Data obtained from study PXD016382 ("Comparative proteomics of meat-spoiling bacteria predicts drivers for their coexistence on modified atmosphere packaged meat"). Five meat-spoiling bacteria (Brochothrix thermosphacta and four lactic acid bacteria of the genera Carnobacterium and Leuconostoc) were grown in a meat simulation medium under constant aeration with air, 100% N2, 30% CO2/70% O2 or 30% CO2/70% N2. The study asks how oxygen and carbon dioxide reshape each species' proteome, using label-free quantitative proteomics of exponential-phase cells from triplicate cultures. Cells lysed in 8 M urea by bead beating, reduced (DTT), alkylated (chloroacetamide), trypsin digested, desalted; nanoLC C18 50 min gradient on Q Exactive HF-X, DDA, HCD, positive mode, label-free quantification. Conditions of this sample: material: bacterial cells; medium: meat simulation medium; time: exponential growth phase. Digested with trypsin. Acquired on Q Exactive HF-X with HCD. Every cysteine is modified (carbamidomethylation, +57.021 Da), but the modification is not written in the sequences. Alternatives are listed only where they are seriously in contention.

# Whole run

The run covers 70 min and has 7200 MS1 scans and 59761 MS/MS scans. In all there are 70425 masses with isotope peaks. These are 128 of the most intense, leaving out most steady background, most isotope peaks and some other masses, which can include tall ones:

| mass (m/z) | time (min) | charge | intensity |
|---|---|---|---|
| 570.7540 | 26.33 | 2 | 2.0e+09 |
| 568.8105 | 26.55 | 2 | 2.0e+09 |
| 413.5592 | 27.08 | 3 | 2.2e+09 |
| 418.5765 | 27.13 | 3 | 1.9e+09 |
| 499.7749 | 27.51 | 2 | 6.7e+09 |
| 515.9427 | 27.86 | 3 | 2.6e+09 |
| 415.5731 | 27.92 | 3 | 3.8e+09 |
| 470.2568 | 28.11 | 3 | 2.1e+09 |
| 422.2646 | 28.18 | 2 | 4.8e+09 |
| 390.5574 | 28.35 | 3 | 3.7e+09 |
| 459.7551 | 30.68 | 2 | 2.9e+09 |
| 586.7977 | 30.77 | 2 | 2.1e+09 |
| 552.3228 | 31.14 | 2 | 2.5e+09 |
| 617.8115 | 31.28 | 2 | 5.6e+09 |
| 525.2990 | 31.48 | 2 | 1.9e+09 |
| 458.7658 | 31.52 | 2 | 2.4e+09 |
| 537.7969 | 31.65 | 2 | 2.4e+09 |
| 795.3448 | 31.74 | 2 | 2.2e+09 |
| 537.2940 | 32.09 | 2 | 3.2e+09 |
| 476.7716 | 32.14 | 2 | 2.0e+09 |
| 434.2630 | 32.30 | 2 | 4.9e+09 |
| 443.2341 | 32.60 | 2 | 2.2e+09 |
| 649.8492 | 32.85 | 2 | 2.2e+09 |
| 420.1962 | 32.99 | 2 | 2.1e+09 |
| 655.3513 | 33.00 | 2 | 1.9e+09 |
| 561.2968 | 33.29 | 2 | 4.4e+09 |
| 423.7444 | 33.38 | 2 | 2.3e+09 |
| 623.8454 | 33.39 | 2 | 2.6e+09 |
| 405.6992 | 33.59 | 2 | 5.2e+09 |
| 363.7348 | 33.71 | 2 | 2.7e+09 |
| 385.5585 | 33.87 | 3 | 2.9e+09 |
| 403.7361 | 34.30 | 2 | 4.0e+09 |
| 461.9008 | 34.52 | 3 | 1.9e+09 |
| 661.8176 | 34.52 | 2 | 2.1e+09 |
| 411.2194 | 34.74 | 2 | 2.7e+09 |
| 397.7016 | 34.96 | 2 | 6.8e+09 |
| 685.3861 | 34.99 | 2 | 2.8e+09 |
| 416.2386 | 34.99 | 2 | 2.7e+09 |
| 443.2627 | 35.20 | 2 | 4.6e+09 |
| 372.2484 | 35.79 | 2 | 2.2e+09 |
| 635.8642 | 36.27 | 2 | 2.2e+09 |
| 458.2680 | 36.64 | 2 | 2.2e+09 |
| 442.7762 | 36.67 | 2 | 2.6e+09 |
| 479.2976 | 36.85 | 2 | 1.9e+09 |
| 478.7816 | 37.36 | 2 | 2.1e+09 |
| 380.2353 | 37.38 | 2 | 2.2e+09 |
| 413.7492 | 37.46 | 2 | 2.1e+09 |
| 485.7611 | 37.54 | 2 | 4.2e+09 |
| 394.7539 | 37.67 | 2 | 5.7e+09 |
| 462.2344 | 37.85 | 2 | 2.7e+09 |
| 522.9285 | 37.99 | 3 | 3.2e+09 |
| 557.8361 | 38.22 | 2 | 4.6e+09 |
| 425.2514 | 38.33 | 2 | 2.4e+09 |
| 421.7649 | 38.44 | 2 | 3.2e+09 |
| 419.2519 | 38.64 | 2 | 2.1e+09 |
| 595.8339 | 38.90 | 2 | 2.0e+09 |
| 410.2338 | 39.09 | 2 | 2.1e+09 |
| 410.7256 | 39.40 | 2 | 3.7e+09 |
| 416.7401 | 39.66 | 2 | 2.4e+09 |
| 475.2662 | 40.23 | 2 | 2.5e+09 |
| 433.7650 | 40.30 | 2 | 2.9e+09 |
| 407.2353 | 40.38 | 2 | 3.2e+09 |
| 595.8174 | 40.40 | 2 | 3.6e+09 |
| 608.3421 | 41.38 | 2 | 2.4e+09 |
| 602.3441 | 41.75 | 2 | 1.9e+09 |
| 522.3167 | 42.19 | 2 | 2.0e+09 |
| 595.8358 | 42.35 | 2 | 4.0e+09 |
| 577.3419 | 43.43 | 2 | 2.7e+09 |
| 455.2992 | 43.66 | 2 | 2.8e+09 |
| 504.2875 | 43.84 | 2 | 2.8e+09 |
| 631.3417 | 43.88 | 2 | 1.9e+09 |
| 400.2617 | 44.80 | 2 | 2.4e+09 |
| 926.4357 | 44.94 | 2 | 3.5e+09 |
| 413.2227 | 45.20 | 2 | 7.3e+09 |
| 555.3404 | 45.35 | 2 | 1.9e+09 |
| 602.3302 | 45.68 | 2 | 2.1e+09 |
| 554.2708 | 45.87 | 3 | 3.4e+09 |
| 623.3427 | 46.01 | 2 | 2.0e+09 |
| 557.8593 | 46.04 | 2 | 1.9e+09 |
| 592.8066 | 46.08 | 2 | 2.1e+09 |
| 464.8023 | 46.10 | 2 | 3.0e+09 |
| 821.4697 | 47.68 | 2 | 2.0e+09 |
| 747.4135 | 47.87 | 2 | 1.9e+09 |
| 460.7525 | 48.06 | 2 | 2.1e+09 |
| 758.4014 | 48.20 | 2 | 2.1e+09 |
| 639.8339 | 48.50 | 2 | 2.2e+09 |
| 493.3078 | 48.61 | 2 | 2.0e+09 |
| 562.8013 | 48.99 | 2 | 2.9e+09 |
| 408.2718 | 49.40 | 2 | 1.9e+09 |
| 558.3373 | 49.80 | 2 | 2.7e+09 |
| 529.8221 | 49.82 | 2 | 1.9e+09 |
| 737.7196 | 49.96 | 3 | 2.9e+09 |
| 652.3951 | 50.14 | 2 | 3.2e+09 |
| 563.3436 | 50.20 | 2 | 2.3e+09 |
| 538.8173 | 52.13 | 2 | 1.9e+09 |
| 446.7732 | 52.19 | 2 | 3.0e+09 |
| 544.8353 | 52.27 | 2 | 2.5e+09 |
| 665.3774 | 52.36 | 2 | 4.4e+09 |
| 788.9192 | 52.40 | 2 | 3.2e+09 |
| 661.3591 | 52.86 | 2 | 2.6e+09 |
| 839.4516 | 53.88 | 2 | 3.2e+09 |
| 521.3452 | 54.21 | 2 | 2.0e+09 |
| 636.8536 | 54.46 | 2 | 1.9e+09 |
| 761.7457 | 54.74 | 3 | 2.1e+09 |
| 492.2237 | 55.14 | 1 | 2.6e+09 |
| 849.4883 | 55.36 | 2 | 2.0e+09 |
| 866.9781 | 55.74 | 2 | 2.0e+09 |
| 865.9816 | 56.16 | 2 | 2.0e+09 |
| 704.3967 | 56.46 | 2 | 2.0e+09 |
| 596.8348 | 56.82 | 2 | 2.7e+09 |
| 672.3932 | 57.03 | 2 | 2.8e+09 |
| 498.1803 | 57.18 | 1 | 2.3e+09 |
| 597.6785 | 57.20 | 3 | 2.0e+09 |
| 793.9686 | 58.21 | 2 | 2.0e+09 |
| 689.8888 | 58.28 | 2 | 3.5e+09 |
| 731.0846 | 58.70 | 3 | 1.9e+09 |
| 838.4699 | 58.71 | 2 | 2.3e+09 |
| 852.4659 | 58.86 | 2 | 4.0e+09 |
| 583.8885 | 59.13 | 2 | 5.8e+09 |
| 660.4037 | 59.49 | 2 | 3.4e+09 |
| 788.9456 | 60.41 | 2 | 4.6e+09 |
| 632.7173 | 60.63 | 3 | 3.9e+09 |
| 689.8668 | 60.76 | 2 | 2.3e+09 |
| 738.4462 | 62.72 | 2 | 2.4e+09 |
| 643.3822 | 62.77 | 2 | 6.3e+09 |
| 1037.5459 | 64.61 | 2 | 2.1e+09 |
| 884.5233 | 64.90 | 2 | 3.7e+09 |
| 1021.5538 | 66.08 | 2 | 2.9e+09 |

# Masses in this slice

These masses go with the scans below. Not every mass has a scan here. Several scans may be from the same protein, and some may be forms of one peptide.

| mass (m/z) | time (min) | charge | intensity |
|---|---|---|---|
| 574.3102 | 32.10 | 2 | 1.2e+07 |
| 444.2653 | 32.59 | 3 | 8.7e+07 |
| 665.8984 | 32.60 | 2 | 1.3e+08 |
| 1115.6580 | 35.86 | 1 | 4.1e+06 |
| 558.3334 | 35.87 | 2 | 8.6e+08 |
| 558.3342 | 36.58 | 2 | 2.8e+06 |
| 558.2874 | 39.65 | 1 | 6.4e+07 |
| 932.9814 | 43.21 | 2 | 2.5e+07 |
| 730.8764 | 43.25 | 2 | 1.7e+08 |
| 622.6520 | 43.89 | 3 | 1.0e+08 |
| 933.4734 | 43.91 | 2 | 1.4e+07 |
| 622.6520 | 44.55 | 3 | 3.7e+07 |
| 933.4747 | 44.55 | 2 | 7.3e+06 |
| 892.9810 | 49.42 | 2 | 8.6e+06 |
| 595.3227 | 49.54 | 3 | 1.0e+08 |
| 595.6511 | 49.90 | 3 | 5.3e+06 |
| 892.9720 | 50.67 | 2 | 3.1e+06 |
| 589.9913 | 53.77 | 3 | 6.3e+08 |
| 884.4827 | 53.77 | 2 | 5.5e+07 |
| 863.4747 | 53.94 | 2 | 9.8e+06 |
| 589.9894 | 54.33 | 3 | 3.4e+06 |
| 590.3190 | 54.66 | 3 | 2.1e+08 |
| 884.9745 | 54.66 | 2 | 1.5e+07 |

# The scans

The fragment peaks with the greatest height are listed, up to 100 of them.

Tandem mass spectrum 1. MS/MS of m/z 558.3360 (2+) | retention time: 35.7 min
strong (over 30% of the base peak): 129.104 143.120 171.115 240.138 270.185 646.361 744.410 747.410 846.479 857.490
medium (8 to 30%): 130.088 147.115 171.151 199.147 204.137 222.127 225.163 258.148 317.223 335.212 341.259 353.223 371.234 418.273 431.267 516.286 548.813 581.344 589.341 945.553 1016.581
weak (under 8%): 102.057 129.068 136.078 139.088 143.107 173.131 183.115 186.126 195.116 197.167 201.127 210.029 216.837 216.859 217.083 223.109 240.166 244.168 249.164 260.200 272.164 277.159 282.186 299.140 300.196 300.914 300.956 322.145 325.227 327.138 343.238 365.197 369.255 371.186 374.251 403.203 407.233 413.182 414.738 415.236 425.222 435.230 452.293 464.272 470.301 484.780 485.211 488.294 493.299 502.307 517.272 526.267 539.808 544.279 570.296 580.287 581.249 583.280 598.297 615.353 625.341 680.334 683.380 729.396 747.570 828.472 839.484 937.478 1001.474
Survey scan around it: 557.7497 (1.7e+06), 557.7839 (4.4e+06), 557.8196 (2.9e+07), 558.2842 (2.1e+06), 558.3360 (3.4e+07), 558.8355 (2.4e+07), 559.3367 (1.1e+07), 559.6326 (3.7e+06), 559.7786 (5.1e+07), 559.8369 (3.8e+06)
Peptide: VAVVTGSAGGLGK
Estimated confidence: very likely
Alternatives: -
Identified fragments: y(9) at 747.410, b(2) at 171.115, y(1)-H2O at 129.104, b(3) at 270.185, y(10) at 846.479, internal-VTG-H2O at 240.138, y(8) at 646.361, a(2) at 143.120, internal-VV-CO at 171.151, y(11) at 945.553, internal-AVVT at 371.234, y(1) at 147.115, internal-VV at 199.147, y(3) at 317.223, y(5) at 431.267, y(1)-NH3 at 130.088, internal-VTG at 258.148, y(7) at 589.341, y(2) at 204.137, a(4) at 341.259, y(12) at 1016.581, y(6) at 502.307, internal-VT at 201.127, b(4) at 369.255, internal-VT-CO at 173.131, y(9)-H2O at 729.396, y(10)-H2O at 828.472, y(3)-NH3 at 300.196, y(11)-H2O++ at 464.272, y(10)-H2O++ at 414.738, y(2)-H2O at 186.126, b(5) at 470.301, internal-VT-H2O at 183.115, b(5)-H2O at 452.293, internal-AG at 129.068

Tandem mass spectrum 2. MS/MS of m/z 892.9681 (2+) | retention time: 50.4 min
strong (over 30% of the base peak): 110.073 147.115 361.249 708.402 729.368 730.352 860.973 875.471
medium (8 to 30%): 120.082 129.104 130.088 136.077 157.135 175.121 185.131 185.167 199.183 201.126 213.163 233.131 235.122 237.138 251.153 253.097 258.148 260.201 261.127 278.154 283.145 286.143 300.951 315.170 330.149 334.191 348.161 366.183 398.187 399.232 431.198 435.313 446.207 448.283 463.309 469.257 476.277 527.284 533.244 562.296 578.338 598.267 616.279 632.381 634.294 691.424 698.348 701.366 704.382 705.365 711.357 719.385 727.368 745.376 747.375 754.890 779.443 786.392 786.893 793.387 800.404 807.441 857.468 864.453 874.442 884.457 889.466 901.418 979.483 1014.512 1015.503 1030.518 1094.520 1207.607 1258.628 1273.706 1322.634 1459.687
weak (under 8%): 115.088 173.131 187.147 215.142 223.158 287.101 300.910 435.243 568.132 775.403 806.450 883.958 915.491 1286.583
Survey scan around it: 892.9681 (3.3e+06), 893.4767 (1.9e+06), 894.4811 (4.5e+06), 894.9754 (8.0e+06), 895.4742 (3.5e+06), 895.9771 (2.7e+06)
Peptide: LVLHDIN[Deamidated]GDM[Oxidation]LADTLK
Estimated confidence: near certain
Alternatives: -
Identified fragments: y(13)++ at 730.352, y(3) at 361.249, parent-CH4SO++ at 860.973, Imm-H at 110.073, y(1) at 147.115, b(5) at 578.338, y(10) at 1094.520, b(2) at 213.163, internal-IN[Deamidated]G at 286.143, y(14)++ at 786.893, y(1)-H2O at 129.104, b(6) at 691.424, y(13)-CH4SO++ at 698.348, internal-LHD at 366.183, b(4) at 463.309, y(12) at 1322.634, y(11) at 1207.607, y(2) at 260.201, y(10)-CH4SO at 1030.518, a(2) at 185.167, y(1)-NH3 at 130.088, y(9) at 979.483, y(4) at 476.277, a(4) at 435.313, parent-NH3++ at 884.457, y(12)-CH4SO at 1258.628, y(7) at 807.441, y(14)-CH4SO++ at 754.890, y(13) at 1459.687, parent-H2O++ at 883.958, y(9)-CH4SO at 915.491, b(7) at 806.450

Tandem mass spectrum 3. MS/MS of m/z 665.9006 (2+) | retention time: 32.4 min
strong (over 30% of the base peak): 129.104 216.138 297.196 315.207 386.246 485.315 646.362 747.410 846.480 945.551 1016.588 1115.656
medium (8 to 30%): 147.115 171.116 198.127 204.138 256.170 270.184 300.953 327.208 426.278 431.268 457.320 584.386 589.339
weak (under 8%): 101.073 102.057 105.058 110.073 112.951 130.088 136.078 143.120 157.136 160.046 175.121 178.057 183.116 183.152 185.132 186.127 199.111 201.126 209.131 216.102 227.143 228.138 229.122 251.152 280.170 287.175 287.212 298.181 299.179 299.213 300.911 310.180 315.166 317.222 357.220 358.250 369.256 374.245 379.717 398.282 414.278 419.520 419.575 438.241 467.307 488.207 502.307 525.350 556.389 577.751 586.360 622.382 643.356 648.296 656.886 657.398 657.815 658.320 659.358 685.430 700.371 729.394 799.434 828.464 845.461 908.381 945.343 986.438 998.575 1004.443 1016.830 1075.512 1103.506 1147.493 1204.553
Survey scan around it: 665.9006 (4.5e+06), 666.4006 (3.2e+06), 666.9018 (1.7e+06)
Relative to scan 1, the neutral mass is about 215.13 Da heavier. Recurring here: that scan's y(5), y(6), y(7), y(8), y(9), y(10), y(11) and y(12). Moved by the same mass: that scan's b(2) to 386.246 (b(4) here), b(3) to 485.315 (b(5) here), b(4) to 584.386 (b(6) here), b(5) to 685.430 (b(7) here).
Peptide: SKVAVVTGSAGGLGK
Estimated confidence: near certain
Alternatives: -
Identified fragments: y(1)-H2O at 129.104, y(10) at 846.480, y(12) at 1016.588, b(2) at 216.138, y(9) at 747.410, b(3) at 315.207, y(13) at 1115.656, y(11) at 945.551, b(5) at 485.315, y(8) at 646.362, b(4) at 386.246, b(3)-H2O at 297.196, b(6) at 584.386, y(2) at 204.138, y(5) at 431.268, y(1) at 147.115, internal-VA at 171.116, a(5) at 457.320, internal-VAV at 270.184, y(7) at 589.339, b(2)-H2O at 198.127, y(6) at 502.307, b(7) at 685.430, y(4) at 374.245, internal-KVAV at 398.282, internal-GGL at 228.138, y(3) at 317.222, a(6) at 556.389, a(3) at 287.212, y(3)-H2O at 299.213, a(4) at 358.250, y(2)-H2O at 186.127, internal-VT-H2O at 183.116, y(14)++ at 622.382, y(12)-H2O at 998.575, internal-VAVV at 369.256, y(1)-NH3 at 130.088, y(9)-H2O at 729.394, internal-VA-CO at 143.120, b(5)-H2O at 467.307, y(10)-H2O at 828.464, internal-VT at 201.126, b(2)-NH3 at 199.111, b(3)-NH3 at 298.181, internal-GSA at 216.102, y(4)-NH3 at 357.220

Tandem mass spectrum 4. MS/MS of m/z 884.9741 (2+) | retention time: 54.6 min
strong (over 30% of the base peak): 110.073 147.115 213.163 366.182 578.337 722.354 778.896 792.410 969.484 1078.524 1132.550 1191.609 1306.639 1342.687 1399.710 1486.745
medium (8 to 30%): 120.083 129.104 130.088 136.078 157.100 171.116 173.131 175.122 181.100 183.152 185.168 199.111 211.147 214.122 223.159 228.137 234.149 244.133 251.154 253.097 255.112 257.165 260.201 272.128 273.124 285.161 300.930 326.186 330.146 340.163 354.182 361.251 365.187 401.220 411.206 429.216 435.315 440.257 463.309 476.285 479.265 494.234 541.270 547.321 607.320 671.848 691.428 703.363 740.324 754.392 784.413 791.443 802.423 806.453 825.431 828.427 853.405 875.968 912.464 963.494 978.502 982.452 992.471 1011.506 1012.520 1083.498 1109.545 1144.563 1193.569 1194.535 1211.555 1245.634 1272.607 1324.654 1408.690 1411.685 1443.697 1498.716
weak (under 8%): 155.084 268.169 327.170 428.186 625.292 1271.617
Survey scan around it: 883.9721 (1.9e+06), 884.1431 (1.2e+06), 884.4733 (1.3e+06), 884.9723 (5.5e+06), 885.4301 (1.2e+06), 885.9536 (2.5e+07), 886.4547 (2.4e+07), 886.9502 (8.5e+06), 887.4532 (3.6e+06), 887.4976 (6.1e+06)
Against scan 2, the neutral mass is about 15.99 Da lighter. The peaks in common include that scan's b(2), b(4), b(5), b(6), b(7), y(1), y(2) and y(3). Moved by the same mass: that scan's y(7) to 791.443, y(9) to 963.494, y(10) to 1078.524, y(11) to 1191.609, y(12) to 1306.639.
Peptide: LVLHDIN[Deamidated]GDMLADTLK
Estimated confidence: near certain
Alternatives: -
Identified fragments: y(13)++ at 722.354, y(10) at 1078.524, y(12) at 1306.639, b(5) at 578.337, y(14)++ at 778.896, Imm-H at 110.073, b(2) at 213.163, internal-LHD at 366.182, y(1) at 147.115, y(11) at 1191.609, y(1)-H2O at 129.104, b(6) at 691.428, y(9) at 963.494, a(2) at 185.168, y(3) at 361.251, b(4) at 463.309, a(4) at 435.315, y(1)-NH3 at 130.088, y(2) at 260.201, y(13) at 1443.697, y(5) at 547.321, b(10) at 1109.545, b(9) at 978.502, b(7) at 806.453, y(7) at 791.443, y(15)++ at 828.427, internal-LHDI at 479.265, parent-H2O++ at 875.968, b(13) at 1408.690

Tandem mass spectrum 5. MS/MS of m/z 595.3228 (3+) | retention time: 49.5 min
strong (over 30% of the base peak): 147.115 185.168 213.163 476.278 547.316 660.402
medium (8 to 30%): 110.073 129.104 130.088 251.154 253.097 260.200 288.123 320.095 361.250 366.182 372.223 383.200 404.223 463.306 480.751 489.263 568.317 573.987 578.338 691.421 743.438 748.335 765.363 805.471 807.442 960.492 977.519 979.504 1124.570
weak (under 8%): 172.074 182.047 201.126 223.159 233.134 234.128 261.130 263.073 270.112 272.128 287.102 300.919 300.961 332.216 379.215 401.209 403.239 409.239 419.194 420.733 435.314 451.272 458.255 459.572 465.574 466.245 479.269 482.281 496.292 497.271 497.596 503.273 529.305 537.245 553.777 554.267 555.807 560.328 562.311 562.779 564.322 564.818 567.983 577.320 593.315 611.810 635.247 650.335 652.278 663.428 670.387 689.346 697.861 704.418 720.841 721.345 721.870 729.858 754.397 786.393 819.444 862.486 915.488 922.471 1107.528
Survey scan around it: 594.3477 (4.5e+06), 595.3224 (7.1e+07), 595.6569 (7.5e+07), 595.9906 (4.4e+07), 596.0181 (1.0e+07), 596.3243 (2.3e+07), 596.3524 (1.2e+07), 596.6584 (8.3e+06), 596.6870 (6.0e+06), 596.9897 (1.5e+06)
Against scan 2, the neutral mass is about 0.98 Da lighter. Recurring here: scan 2's b(4), b(5), b(6), y(1), y(2), y(3), y(4) and y(7). Moved by the same mass, divided by the ion's charge: that scan's b(7) to 805.471, y(13)++ to 729.858, y(14)++ to 786.393.
Peptide: LVLHDINGDM[Oxidation]LADTLK
Estimated confidence: near certain
Alternatives: -
Identified fragments: y(5) at 547.316, y(6) at 660.402, a(2) at 185.168, b(2) at 213.163, y(1) at 147.115, y(4) at 476.278, b(5) at 578.338, b(9) at 977.519, y(3) at 361.250, internal-LH at 251.154, internal-LHD at 366.182, y(7)-CH4SO++ at 372.223, y(1)-H2O at 129.104, y(7) at 807.442, y(1)-NH3 at 130.088, b(6) at 691.421, b(9)-NH3 at 960.492, Imm-H at 110.073, y(2) at 260.200, y(7)-CH4SO at 743.438, b(7) at 805.471, internal-HD at 253.097, internal-ADT at 288.123, internal-GDM[Oxidation] at 320.095, b(9)++ at 489.263, parent-CH4SO+++ at 573.987, y(7)++ at 404.223, b(4) at 463.306, b(9)-NH3++ at 480.751, b(10)-NH3++ at 554.267, b(8) at 862.486, internal-DM[Oxidation] at 263.073, internal-LADT at 401.209, y(13)-CH4SO++ at 697.861, internal-M[Oxidation]L-CO at 233.134, y(9)-CH4SO at 915.488, y(14)-CH4SO++ at 754.397, a(6) at 663.428, b(10)-NH3 at 1107.528, internal-LHDI at 479.269, y(5)-H2O at 529.305, internal-ADT-H2O at 270.112, b(10)-H2O++ at 553.777, y(13)-NH3++ at 721.345, a(4) at 435.314, y(8) at 922.471, y(13)++ at 729.858, internal-LH-CO at 223.159, b(10)++ at 562.779, internal-NGD at 287.102, y(14)++ at 786.393, internal-M[Oxidation]L at 261.130, b(5)-H2O at 560.328, b(7)++ at 403.239, internal-NG at 172.074

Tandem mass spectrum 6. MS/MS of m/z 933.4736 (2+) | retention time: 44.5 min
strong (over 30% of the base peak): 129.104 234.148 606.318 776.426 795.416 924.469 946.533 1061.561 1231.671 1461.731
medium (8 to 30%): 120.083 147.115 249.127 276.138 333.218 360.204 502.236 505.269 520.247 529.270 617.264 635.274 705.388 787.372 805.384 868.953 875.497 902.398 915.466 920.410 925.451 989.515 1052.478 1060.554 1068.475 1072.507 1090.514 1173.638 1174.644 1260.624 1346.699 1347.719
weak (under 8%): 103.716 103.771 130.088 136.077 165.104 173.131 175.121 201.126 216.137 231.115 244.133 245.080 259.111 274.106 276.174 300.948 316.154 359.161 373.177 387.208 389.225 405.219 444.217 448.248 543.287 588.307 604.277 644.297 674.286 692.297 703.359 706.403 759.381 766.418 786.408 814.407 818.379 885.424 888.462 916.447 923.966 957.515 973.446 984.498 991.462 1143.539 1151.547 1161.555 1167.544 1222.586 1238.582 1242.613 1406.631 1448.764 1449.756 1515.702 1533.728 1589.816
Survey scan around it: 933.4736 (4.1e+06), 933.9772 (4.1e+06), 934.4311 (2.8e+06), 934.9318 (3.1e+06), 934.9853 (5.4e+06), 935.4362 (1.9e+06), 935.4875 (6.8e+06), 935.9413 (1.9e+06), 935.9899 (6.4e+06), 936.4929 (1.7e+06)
Peptide: EFKDN[Deamidated]GIDAVAVTGDVSK
Estimated confidence: near certain
Alternatives: -
Identified fragments: y(1)-H2O at 129.104, parent-H2O++ at 924.469, y(6) at 606.318, y(8) at 776.426, y(11) at 1061.561, y(16)++ at 795.416, y(2) at 234.148, y(15) at 1461.731, y(13) at 1231.671, y(10) at 946.533, y(7) at 705.388, b(4)-H2O at 502.236, y(5) at 505.269, y(3) at 333.218, y(14) at 1346.699, b(5) at 635.274, y(9) at 875.497, b(4) at 520.247, b(5)-H2O at 617.264, y(17)++ at 868.953, y(1) at 147.115, a(2) at 249.127, y(12) at 1174.644, b(8) at 920.410, Imm-F at 120.083, b(7)-H2O at 787.372, b(7) at 805.384, b(10) at 1090.514, b(12) at 1260.624, b(10)-H2O at 1072.507, b(8)-H2O at 902.398, y(1)-NH3 at 130.088, b(11) at 1161.555, internal-KDN[Deamidated] at 359.161, internal-FK at 276.174, y(4) at 448.248, y(2)-H2O at 216.137, b(3)-H2O at 387.208, b(2)-H2O at 259.111, b(3) at 405.219, internal-VTGD at 373.177, b(15) at 1533.728, internal-VT at 201.126, internal-TGD at 274.106, internal-VT-CO at 173.131, b(9)-H2O at 973.446, b(6) at 692.297, y(16)-H2O++ at 786.408, b(12)-H2O at 1242.613, b(11)-H2O at 1143.539, b(6)-H2O at 674.286, internal-KD at 244.133, y(16) at 1589.816, y(6)-H2O at 588.307

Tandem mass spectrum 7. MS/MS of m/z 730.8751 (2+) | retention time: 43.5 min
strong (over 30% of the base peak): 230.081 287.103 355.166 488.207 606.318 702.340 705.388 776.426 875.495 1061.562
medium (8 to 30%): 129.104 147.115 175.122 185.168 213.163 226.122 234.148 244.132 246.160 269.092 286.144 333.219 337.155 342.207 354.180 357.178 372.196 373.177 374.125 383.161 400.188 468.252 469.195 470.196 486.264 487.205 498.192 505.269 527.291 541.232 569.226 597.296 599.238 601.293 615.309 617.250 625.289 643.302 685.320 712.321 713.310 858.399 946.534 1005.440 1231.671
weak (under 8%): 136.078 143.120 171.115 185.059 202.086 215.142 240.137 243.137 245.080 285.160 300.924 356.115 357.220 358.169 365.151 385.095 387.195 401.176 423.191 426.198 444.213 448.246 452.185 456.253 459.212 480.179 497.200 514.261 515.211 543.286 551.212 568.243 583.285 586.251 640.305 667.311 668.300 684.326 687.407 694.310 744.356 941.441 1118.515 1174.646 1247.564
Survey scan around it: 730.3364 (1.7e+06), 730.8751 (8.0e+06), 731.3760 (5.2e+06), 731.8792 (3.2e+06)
Against scan 6, this peptide measures about 405.20 Da lighter. Shared peaks include scan 6's y(6), y(7), y(8), y(9), y(10), y(11), y(12) and y(13). Moved by the same mass: scan 6's b(5) to 230.081 (b(2) here), b(6) to 287.103 (b(3) here), b(7) to 400.188 (b(4) here), b(10) to 685.320 (b(7) here).
Peptide: DNGIDAVAVTGDVSK
Estimated confidence: near certain
Alternatives: -
Identified fragments: b(3) at 287.103, y(8) at 776.426, y(11) at 1061.562, y(6) at 606.318, b(2) at 230.081, y(9) at 875.495, y(7) at 705.388, y(10) at 946.534, internal-VTGD at 373.177, y(5) at 505.269, a(4) at 372.196, y(1)-H2O at 129.104, y(2) at 234.148, internal-GID at 286.144, b(6)-NH3 at 569.226, b(7) at 685.320, b(4) at 400.188, b(3)-H2O at 269.092, b(4)-NH3 at 383.161, y(3) at 333.219, y(13) at 1231.671, y(1) at 147.115, b(5)-NH3 at 498.192, internal-GI-CO at 143.120, b(7)-NH3 at 668.300, b(6) at 586.251, b(6)-H2O at 568.243, internal-GI at 171.115, y(12) at 1174.646, a(2) at 202.086, internal-NGI at 285.160, b(7)-H2O at 667.311, y(4) at 448.246

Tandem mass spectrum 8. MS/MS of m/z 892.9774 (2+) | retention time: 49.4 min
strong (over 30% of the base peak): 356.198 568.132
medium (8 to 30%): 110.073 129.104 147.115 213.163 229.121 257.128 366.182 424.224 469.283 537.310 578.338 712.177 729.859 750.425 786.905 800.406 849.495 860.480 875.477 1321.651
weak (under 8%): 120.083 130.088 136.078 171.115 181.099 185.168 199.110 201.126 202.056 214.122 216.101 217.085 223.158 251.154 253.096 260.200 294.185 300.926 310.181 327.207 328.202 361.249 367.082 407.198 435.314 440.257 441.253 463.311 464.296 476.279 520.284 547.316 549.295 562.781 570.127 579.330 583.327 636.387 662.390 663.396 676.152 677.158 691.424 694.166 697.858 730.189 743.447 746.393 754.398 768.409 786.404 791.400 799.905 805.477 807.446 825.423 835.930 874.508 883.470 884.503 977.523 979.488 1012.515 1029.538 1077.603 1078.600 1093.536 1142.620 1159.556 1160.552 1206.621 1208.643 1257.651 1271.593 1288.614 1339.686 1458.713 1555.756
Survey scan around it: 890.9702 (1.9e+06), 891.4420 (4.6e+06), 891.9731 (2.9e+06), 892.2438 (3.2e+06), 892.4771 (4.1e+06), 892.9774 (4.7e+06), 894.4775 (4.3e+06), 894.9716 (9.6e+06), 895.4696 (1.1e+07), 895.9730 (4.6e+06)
Peptide: LVLHDINGDM[Oxidation]LADTLK as its M+1 isotope
Estimated confidence: near certain
Alternatives: -
Identified fragments: parent-CH4SO++ at 860.480, y(13)++ at 729.859, y(1) at 147.115, b(2) at 213.163, Imm-H at 110.073, b(5) at 578.338, internal-LHD at 366.182, y(12) at 1321.651, y(1)-H2O at 129.104, y(14)++ 13C at 786.905, y(13)-CH4SO++ at 697.858, y(2) at 260.200, y(10) at 1093.536, y(11) at 1206.621, y(3) at 361.249, y(14)++ at 786.404, a(2) at 185.168, b(4) at 463.311, a(4) at 435.314, b(6) at 691.424, y(14)-CH4SO++ at 754.398, y(12)-CH4SO at 1257.651, y(1)-NH3 at 130.088, y(4) at 476.279, y(9) at 979.488, parent-H2O++ at 883.470, y(10)-CH4SO at 1029.538, y(15)++ at 835.930, y(5) at 547.316, y(11)-CH4SO at 1142.620, y(7) at 807.446, b(7) at 805.477, b(9) at 977.523, y(13) at 1458.713, b(10)++ at 562.781

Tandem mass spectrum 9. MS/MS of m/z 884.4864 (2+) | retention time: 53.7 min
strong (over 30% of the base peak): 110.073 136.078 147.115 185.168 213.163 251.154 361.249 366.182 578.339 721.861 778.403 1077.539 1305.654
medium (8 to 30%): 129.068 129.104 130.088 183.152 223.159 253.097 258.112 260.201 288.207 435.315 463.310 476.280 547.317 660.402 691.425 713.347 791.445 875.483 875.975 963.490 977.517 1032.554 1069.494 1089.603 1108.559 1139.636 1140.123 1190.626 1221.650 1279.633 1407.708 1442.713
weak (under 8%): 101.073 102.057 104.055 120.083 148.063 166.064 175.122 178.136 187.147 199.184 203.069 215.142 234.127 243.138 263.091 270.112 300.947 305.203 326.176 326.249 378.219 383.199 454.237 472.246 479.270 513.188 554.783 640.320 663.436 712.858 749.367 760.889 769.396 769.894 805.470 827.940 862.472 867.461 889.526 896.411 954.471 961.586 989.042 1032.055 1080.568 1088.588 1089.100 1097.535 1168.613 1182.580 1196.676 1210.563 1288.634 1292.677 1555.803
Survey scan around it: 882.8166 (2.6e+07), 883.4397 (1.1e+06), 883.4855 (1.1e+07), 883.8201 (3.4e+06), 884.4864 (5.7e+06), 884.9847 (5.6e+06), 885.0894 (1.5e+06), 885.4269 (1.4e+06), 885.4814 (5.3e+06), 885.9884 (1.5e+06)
Against scan 4, this peptide measures about 0.98 Da lighter. Recurring here: scan 4's b(5), b(6), y(1), y(2), y(3), y(5), y(7) and y(9). Moved by the same mass: scan 4's b(7) to 805.470, b(9) to 977.517, b(10) to 1108.559, b(13) to 1407.708, y(10) to 1077.539.
Peptide: LVLHDINGDMLADTLK
Estimated confidence: near certain
Alternatives: -
Identified fragments: y(13)++ at 721.861, y(12) at 1305.654, y(14)++ at 778.403, b(2) at 213.163, Imm-H at 110.073, b(5) at 578.339, y(10) at 1077.539, internal-LH at 251.154, y(1) at 147.115, a(2) at 185.168, internal-LHD at 366.182, y(3) at 361.249, y(11) at 1190.626, y(1)-H2O at 129.104, internal-HD at 253.097, b(4) at 463.310, y(13) at 1442.713, a(4) at 435.315, y(5) at 547.317, b(10) at 1108.559, y(4) at 476.280, y(9) at 963.490, b(6) at 691.425, y(7) at 791.445, y(2) at 260.201, b(9) at 977.517, parent-NH3++ at 875.975, internal-LH-CO at 223.159, y(1)-NH3 at 130.088, y(13)-NH3++ at 713.347, b(13) at 1407.708, b(11) at 1221.650, parent-H2O++ at 875.483, y(6) at 660.402, internal-TL at 215.142, b(7) at 805.470, y(15)++ at 827.940, y(13)-H2O++ at 712.858, y(14)-NH3++ at 769.894, y(14) at 1555.803, b(12) at 1292.677, internal-TL-CO at 187.147, b(10)++ at 554.783, internal-LHDI at 479.270, b(3) at 326.249, y(12)-NH3 at 1288.634, y(14)-H2O++ at 769.396, a(10) at 1080.568, Imm-M at 104.055

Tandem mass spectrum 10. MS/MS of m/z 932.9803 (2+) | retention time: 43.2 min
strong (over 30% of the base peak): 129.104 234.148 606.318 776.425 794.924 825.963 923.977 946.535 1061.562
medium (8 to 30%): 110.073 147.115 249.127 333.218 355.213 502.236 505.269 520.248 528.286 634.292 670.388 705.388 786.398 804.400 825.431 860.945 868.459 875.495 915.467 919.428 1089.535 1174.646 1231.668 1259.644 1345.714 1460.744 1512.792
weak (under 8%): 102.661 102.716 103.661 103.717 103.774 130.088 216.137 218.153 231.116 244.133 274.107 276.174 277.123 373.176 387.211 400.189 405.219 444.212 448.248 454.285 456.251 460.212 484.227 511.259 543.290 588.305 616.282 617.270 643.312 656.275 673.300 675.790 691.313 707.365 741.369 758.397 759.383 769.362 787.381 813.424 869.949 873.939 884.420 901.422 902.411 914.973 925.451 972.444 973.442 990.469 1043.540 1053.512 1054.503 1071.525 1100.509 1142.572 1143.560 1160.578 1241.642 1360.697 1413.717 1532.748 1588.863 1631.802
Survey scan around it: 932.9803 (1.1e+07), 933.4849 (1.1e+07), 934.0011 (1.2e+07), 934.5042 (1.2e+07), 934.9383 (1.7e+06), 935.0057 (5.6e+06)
Against scan 6, the neutral mass is about 0.99 Da lighter. Shared peaks include that scan's y(6), y(7), y(8), y(9), y(10), y(11), y(12) and y(13). Shifted by that mass: scan 6's b(5) to 634.292, b(6) to 691.313, b(7) to 804.400, b(8) to 919.428, b(10) to 1089.535.
Peptide: EFKDNGIDAVAVTGDVSK
Estimated confidence: near certain
Alternatives: -
Identified fragments: parent-H2O++ at 923.977, y(1)-H2O at 129.104, y(8) at 776.425, y(6) at 606.318, y(11) at 1061.562, y(16)++ at 794.924, y(2) at 234.148, y(10) at 946.535, y(15) at 1460.744, y(3) at 333.218, y(7) at 705.388, y(5) at 505.269, y(13) at 1231.668, b(4)-H2O at 502.236, y(9) at 875.495, y(17)++ at 868.459, y(14) at 1345.714, b(4) at 520.248, y(1) at 147.115, b(8) at 919.428, a(2) at 249.127, b(10) at 1089.535, y(12) at 1174.646, b(5) at 634.292, b(12) at 1259.644, b(7) at 804.400, b(10)-H2O at 1071.525, b(5)-H2O at 616.282, b(11) at 1160.578, y(2)-H2O at 216.137, b(8)-H2O at 901.422, y(4) at 448.248, internal-TGD at 274.107, internal-FK at 276.174, b(15) at 1532.748, b(3) at 405.219, b(3)-H2O at 387.211, y(1)-NH3 at 130.088, b(9) at 990.469, b(6) at 691.313, b(12)-H2O at 1241.642, b(2) at 277.123, internal-VTGD at 373.176, b(16) at 1631.802, y(6)-H2O at 588.305, b(11)-H2O at 1142.572, b(5)-NH3 at 617.270, b(13) at 1360.697, internal-KD at 244.133, b(9)-NH3 at 973.442, internal-DNGI at 400.189, b(6)-H2O at 673.300

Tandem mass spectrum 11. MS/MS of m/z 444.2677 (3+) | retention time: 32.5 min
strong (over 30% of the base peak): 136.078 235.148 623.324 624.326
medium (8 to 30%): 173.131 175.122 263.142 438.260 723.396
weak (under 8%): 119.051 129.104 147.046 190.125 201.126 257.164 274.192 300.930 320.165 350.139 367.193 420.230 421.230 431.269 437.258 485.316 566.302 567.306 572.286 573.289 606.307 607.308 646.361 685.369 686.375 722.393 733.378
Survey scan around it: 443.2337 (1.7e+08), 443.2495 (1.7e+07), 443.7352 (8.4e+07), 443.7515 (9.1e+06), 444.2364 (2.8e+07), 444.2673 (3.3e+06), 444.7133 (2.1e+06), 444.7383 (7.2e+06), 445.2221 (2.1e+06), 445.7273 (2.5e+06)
The same neutral mass as scan 3, in a different charge state and at about the same time. Recurring here: scan 3's b(5), y(5) and y(8).
Peptide: SKVAVVTGSAGGLGK
Estimated confidence: toss-up
Alternatives: -
Identified fragments: parent-H2O+++ at 438.260, y(5) at 431.269, y(8) at 646.361, y(1)-H2O at 129.104, b(5) at 485.316

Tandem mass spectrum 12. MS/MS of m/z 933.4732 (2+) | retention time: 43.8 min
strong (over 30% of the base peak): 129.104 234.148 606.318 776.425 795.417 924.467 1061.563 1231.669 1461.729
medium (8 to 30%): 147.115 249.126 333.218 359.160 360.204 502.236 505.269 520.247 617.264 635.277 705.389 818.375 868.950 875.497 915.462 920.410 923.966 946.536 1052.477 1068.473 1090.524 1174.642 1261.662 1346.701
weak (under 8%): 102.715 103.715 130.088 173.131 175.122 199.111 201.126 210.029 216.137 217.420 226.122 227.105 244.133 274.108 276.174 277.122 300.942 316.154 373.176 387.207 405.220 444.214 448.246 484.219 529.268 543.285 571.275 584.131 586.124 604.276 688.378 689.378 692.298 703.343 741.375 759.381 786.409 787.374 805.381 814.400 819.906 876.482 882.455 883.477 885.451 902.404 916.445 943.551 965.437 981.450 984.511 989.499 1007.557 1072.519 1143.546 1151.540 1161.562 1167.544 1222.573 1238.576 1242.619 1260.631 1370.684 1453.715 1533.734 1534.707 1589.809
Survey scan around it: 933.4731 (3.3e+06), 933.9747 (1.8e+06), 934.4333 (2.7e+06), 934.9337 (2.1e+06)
The same precursor as scan 6. Recurring here: that scan's y(10), y(11), y(12), y(13), y(14), y(15), y(16)++ and y(17)++.
Peptide: EFKDN[Deamidated]GIDAVAVTGDVSK
Estimated confidence: near certain
Alternatives: -
Identified fragments: parent-H2O++ at 924.467, y(1)-H2O at 129.104, y(6) at 606.318, y(8) at 776.425, y(16)++ at 795.417, y(13) at 1231.669, y(2) at 234.148, y(11) at 1061.563, y(15) at 1461.729, y(14) at 1346.701, b(4)-H2O at 502.236, y(10) at 946.536, b(4) at 520.247, y(7) at 705.389, y(3) at 333.218, y(5) at 505.269, b(5)-H2O at 617.264, b(5) at 635.277, y(9) at 875.497, y(1) at 147.115, y(17)++ at 868.950, a(2) at 249.126, b(8) at 920.410, b(10) at 1090.524, y(12) at 1174.642, internal-KDN[Deamidated] at 359.160, b(12) at 1260.631, b(8)-H2O at 902.404, b(10)-H2O at 1072.519, b(3)-H2O at 387.207, internal-VT-CO at 173.131, internal-FK at 276.174, b(11) at 1161.562, internal-VTGD at 373.176, b(7)-H2O at 787.374, b(11)-H2O at 1143.546, b(7) at 805.381, y(2)-H2O at 216.137, internal-KD at 244.133, b(15) at 1533.734, b(12)-H2O at 1242.619, internal-TGD at 274.108, y(16)-H2O++ at 786.409, b(3) at 405.220, b(2) at 277.122, y(4) at 448.246, internal-VT at 201.126, y(1)-NH3 at 130.088, b(6) at 692.298

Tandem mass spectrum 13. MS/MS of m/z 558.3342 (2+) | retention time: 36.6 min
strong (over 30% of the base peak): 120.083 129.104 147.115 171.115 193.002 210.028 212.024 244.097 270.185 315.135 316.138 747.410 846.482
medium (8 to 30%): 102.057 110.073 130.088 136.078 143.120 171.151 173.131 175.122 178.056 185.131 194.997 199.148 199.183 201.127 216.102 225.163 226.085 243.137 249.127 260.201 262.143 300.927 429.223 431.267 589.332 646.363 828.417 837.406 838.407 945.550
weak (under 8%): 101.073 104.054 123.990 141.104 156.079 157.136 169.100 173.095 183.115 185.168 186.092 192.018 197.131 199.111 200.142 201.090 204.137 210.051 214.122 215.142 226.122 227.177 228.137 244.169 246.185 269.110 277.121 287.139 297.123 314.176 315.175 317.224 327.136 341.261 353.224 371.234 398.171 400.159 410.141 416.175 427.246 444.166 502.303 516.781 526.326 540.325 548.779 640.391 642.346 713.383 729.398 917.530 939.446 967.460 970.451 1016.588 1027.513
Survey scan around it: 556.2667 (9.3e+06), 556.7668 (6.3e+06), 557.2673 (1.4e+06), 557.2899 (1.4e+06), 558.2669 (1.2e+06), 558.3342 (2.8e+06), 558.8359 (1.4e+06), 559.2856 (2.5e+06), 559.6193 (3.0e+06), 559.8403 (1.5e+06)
Same precursor as scan 1. The peaks in common include scan 1's y(3), y(5), y(6), y(8), y(9), y(10), y(11) and y(12).
Peptide: VAVVTGSAGGLGK
Estimated confidence: near certain
Alternatives: -
Identified fragments: y(9) at 747.410, b(2) at 171.115, y(1)-H2O at 129.104, b(3) at 270.185, y(1) at 147.115, y(10) at 846.482, a(2) at 143.120, y(8) at 646.363, y(1)-NH3 at 130.088, y(11) at 945.550, internal-GSA at 216.102, y(5) at 431.267, y(6) at 502.303, y(2) at 204.137, internal-AVVT at 371.234, internal-GGL at 228.137, y(12) at 1016.588, internal-AGG at 186.092, y(9)-H2O at 729.398, y(3) at 317.224

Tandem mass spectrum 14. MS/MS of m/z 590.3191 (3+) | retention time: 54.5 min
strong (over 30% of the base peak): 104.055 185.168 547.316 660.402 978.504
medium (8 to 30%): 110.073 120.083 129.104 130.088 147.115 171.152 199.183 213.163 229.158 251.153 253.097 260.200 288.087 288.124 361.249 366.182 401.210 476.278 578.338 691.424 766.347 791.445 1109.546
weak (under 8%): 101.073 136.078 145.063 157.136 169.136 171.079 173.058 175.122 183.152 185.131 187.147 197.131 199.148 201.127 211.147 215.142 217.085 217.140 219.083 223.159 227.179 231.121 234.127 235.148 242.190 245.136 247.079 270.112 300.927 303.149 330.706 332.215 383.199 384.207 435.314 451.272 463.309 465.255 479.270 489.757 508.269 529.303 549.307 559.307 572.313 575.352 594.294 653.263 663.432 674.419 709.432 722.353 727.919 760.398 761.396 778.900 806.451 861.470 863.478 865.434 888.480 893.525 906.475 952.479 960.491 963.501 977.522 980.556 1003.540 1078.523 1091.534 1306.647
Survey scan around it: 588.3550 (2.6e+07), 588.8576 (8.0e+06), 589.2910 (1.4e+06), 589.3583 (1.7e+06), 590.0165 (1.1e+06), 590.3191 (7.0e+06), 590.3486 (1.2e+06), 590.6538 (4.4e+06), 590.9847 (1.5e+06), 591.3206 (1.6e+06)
The same neutral mass as scan 4, at another charge and at about the same time. Shared peaks include that scan's y(3), y(5), y(7), y(9), y(10), y(12), y(13)++ and y(14)++.
Peptide: LVLHDIN[Deamidated]GDMLADTLK
Estimated confidence: near certain
Alternatives: -
Identified fragments: y(5) at 547.316, y(6) at 660.402, b(9) at 978.504, a(2) at 185.168, Imm-M at 104.055, b(5) at 578.338, y(4) at 476.278, y(3) at 361.249, b(6) at 691.424, internal-LHD at 366.182, y(1) at 147.115, y(7) at 791.445, b(2) at 213.163, b(10) at 1109.546, y(1)-H2O at 129.104, internal-LH at 251.153, Imm-H at 110.073, y(2) at 260.200, internal-ADT at 288.124, internal-N[Deamidated]GD at 288.087, y(1)-NH3 at 130.088, internal-HD at 253.097, internal-LADT at 401.210, internal-ML-CO at 217.140, internal-TL-H2O at 197.131, y(9) at 963.501, y(10) at 1078.523, b(9)-H2O at 960.491, b(9)++ at 489.757, b(4) at 463.309, internal-ADT-H2O at 270.112, internal-DM-CO at 219.083, y(13)++ at 722.353, y(8) at 906.475, internal-TL-CO at 187.147, b(7) at 806.451, internal-TL at 215.142, internal-LHDI at 479.270, y(14)++ at 778.900, b(8) at 863.478, y(5)-H2O at 529.303, internal-DM at 247.079, y(6)++ at 330.706, y(12) at 1306.647, internal-VLHD at 465.255, b(10)-H2O at 1091.534, internal-LA-CO at 157.136, internal-ML at 245.136, a(6) at 663.432, internal-LH-CO at 223.159, y(2)-H2O at 242.190, internal-LA at 185.131, internal-N[Deamidated]G-CO at 145.063, internal-N[Deamidated]G at 173.058, a(4) at 435.314, internal-DT at 217.085

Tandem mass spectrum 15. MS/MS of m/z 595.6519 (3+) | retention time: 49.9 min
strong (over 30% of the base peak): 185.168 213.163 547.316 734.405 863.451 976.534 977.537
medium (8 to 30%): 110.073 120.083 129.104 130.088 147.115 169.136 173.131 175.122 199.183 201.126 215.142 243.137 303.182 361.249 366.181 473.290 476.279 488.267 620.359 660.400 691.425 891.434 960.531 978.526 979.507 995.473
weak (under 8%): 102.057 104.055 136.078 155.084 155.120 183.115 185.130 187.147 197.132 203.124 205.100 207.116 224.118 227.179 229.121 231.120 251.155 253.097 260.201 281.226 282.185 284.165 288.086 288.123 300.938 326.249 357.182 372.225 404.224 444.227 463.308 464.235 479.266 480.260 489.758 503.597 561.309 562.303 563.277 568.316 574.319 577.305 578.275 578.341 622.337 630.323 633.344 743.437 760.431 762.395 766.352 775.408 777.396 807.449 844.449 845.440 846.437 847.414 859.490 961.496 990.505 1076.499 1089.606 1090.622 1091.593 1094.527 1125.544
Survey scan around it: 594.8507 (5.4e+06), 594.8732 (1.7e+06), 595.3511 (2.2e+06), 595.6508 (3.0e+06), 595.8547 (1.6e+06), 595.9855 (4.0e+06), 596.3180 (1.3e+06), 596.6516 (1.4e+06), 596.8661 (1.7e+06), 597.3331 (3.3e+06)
Same neutral mass as scan 2, in a different charge state. The peaks in common include scan 2's b(5), b(6), y(1), y(2), y(3), y(4), y(7) and y(10).
Peptide: LVLHDIN[Deamidated]GDM[Oxidation]LADTLK
Estimated confidence: near certain
Alternatives: -
Identified fragments: a(2) at 185.168, b(2) at 213.163, y(5) at 547.316, y(6) at 660.400, Imm-H at 110.073, y(1) at 147.115, y(1)-H2O at 129.104, y(4) at 476.279, b(6) at 691.425, y(3) at 361.249, y(1)-NH3 at 130.088, internal-LHD at 366.181, b(3) at 326.249, y(7)-CH4SO++ at 372.225, y(10)-H2O at 1076.499, y(2) at 260.201, b(5) at 578.341, b(10) at 1125.544, parent-CH4SO+++ at 574.319, internal-ADT at 288.123, y(7) at 807.449, y(10) at 1094.527, b(9)++ at 489.758, internal-LHDI at 479.266, b(4) at 463.308, y(7)++ at 404.224, internal-N[Deamidated]GD at 288.086, b(10)++ at 563.277, y(7)-CH4SO at 743.437, Imm-M at 104.055

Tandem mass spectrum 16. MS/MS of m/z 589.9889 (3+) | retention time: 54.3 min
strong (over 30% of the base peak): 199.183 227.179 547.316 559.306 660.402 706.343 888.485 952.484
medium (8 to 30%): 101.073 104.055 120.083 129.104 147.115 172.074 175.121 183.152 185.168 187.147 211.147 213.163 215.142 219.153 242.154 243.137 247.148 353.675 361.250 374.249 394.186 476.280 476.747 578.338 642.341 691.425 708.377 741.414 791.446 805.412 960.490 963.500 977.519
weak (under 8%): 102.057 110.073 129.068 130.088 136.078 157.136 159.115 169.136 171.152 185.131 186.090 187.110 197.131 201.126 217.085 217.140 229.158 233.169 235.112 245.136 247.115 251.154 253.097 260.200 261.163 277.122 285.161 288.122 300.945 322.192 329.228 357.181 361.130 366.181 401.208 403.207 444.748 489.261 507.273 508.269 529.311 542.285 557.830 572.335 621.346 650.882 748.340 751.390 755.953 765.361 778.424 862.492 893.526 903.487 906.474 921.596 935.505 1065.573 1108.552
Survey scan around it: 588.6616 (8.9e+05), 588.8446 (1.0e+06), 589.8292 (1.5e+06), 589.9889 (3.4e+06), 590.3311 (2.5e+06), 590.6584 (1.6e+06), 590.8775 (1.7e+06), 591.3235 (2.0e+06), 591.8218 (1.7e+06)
Same neutral mass as scan 9, at another charge. Shared peaks include scan 9's y(1), y(2), y(3), y(4), y(5), y(6), y(7) and y(9).
Peptide: LVLHDINGDMLADTLK
Estimated confidence: near certain
Alternatives: -
Identified fragments: y(5) at 547.316, y(6) at 660.402, a(2) at 185.168, Imm-M at 104.055, b(9) at 977.519, y(1)-H2O at 129.104, y(1) at 147.115, b(2) at 213.163, y(7) at 791.446, y(3) at 361.250, b(5) at 578.338, y(4) at 476.280, b(6) at 691.425, y(9) at 963.500, b(9)-NH3 at 960.490, b(10) at 1108.552, y(6)-NH3++ at 322.192, Imm-H at 110.073, internal-LHD at 366.181, y(1)-NH3 at 130.088, y(2) at 260.200, internal-ING at 285.161, internal-ADT at 288.122, internal-LADT at 401.208, y(8) at 906.474, b(8) at 862.492, y(5)-H2O at 529.311, b(9)++ at 489.261

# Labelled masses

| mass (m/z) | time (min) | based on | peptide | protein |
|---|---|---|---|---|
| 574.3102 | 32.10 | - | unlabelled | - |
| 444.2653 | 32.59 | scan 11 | SKVAVVTGSAGGLGK (uncertain) | butA, if the peptide is right |
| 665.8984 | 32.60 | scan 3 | SKVAVVTGSAGGLGK | butA |
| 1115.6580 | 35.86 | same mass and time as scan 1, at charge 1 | VAVVTGSAGGLGK | butA |
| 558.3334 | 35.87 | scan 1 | VAVVTGSAGGLGK | butA |
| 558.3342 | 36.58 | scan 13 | VAVVTGSAGGLGK | butA |
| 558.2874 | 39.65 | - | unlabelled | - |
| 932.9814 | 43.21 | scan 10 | EFKDNGIDAVAVTGDVSK | butA |
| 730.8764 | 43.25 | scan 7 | DNGIDAVAVTGDVSK | butA |
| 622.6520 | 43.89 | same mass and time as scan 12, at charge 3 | EFKDN[Deamidated]GIDAVAVTGDVSK | butA |
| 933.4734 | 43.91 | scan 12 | EFKDN[Deamidated]GIDAVAVTGDVSK | butA |
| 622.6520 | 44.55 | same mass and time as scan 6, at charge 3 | EFKDN[Deamidated]GIDAVAVTGDVSK | butA |
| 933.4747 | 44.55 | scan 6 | EFKDN[Deamidated]GIDAVAVTGDVSK | butA |
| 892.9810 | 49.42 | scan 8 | LVLHDINGDM[Oxidation]LADTLK as its M+1 isotope | butA |
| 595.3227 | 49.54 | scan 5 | LVLHDINGDM[Oxidation]LADTLK | butA |
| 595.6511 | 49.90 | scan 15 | LVLHDIN[Deamidated]GDM[Oxidation]LADTLK | butA |
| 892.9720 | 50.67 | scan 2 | LVLHDIN[Deamidated]GDM[Oxidation]LADTLK | butA |
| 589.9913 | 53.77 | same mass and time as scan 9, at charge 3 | LVLHDINGDMLADTLK | butA |
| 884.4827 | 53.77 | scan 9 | LVLHDINGDMLADTLK | butA |
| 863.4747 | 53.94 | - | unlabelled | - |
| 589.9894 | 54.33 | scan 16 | LVLHDINGDMLADTLK | butA |
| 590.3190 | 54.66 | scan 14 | LVLHDIN[Deamidated]GDMLADTLK | butA |
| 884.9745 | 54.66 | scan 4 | LVLHDIN[Deamidated]GDMLADTLK | butA |

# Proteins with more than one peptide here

- Scans 1, 2, 3, 4, 5, 6, 7, 8, 9, 10, 12, 13, 14, 15 and 16: 5 peptides of diacetyl reductase [(S)-acetoin forming] (butA, A0A2X0Q8Y0). These scans cover residues 2-16 and 29-62 of its 257 residues. Scan 11 may belong here too.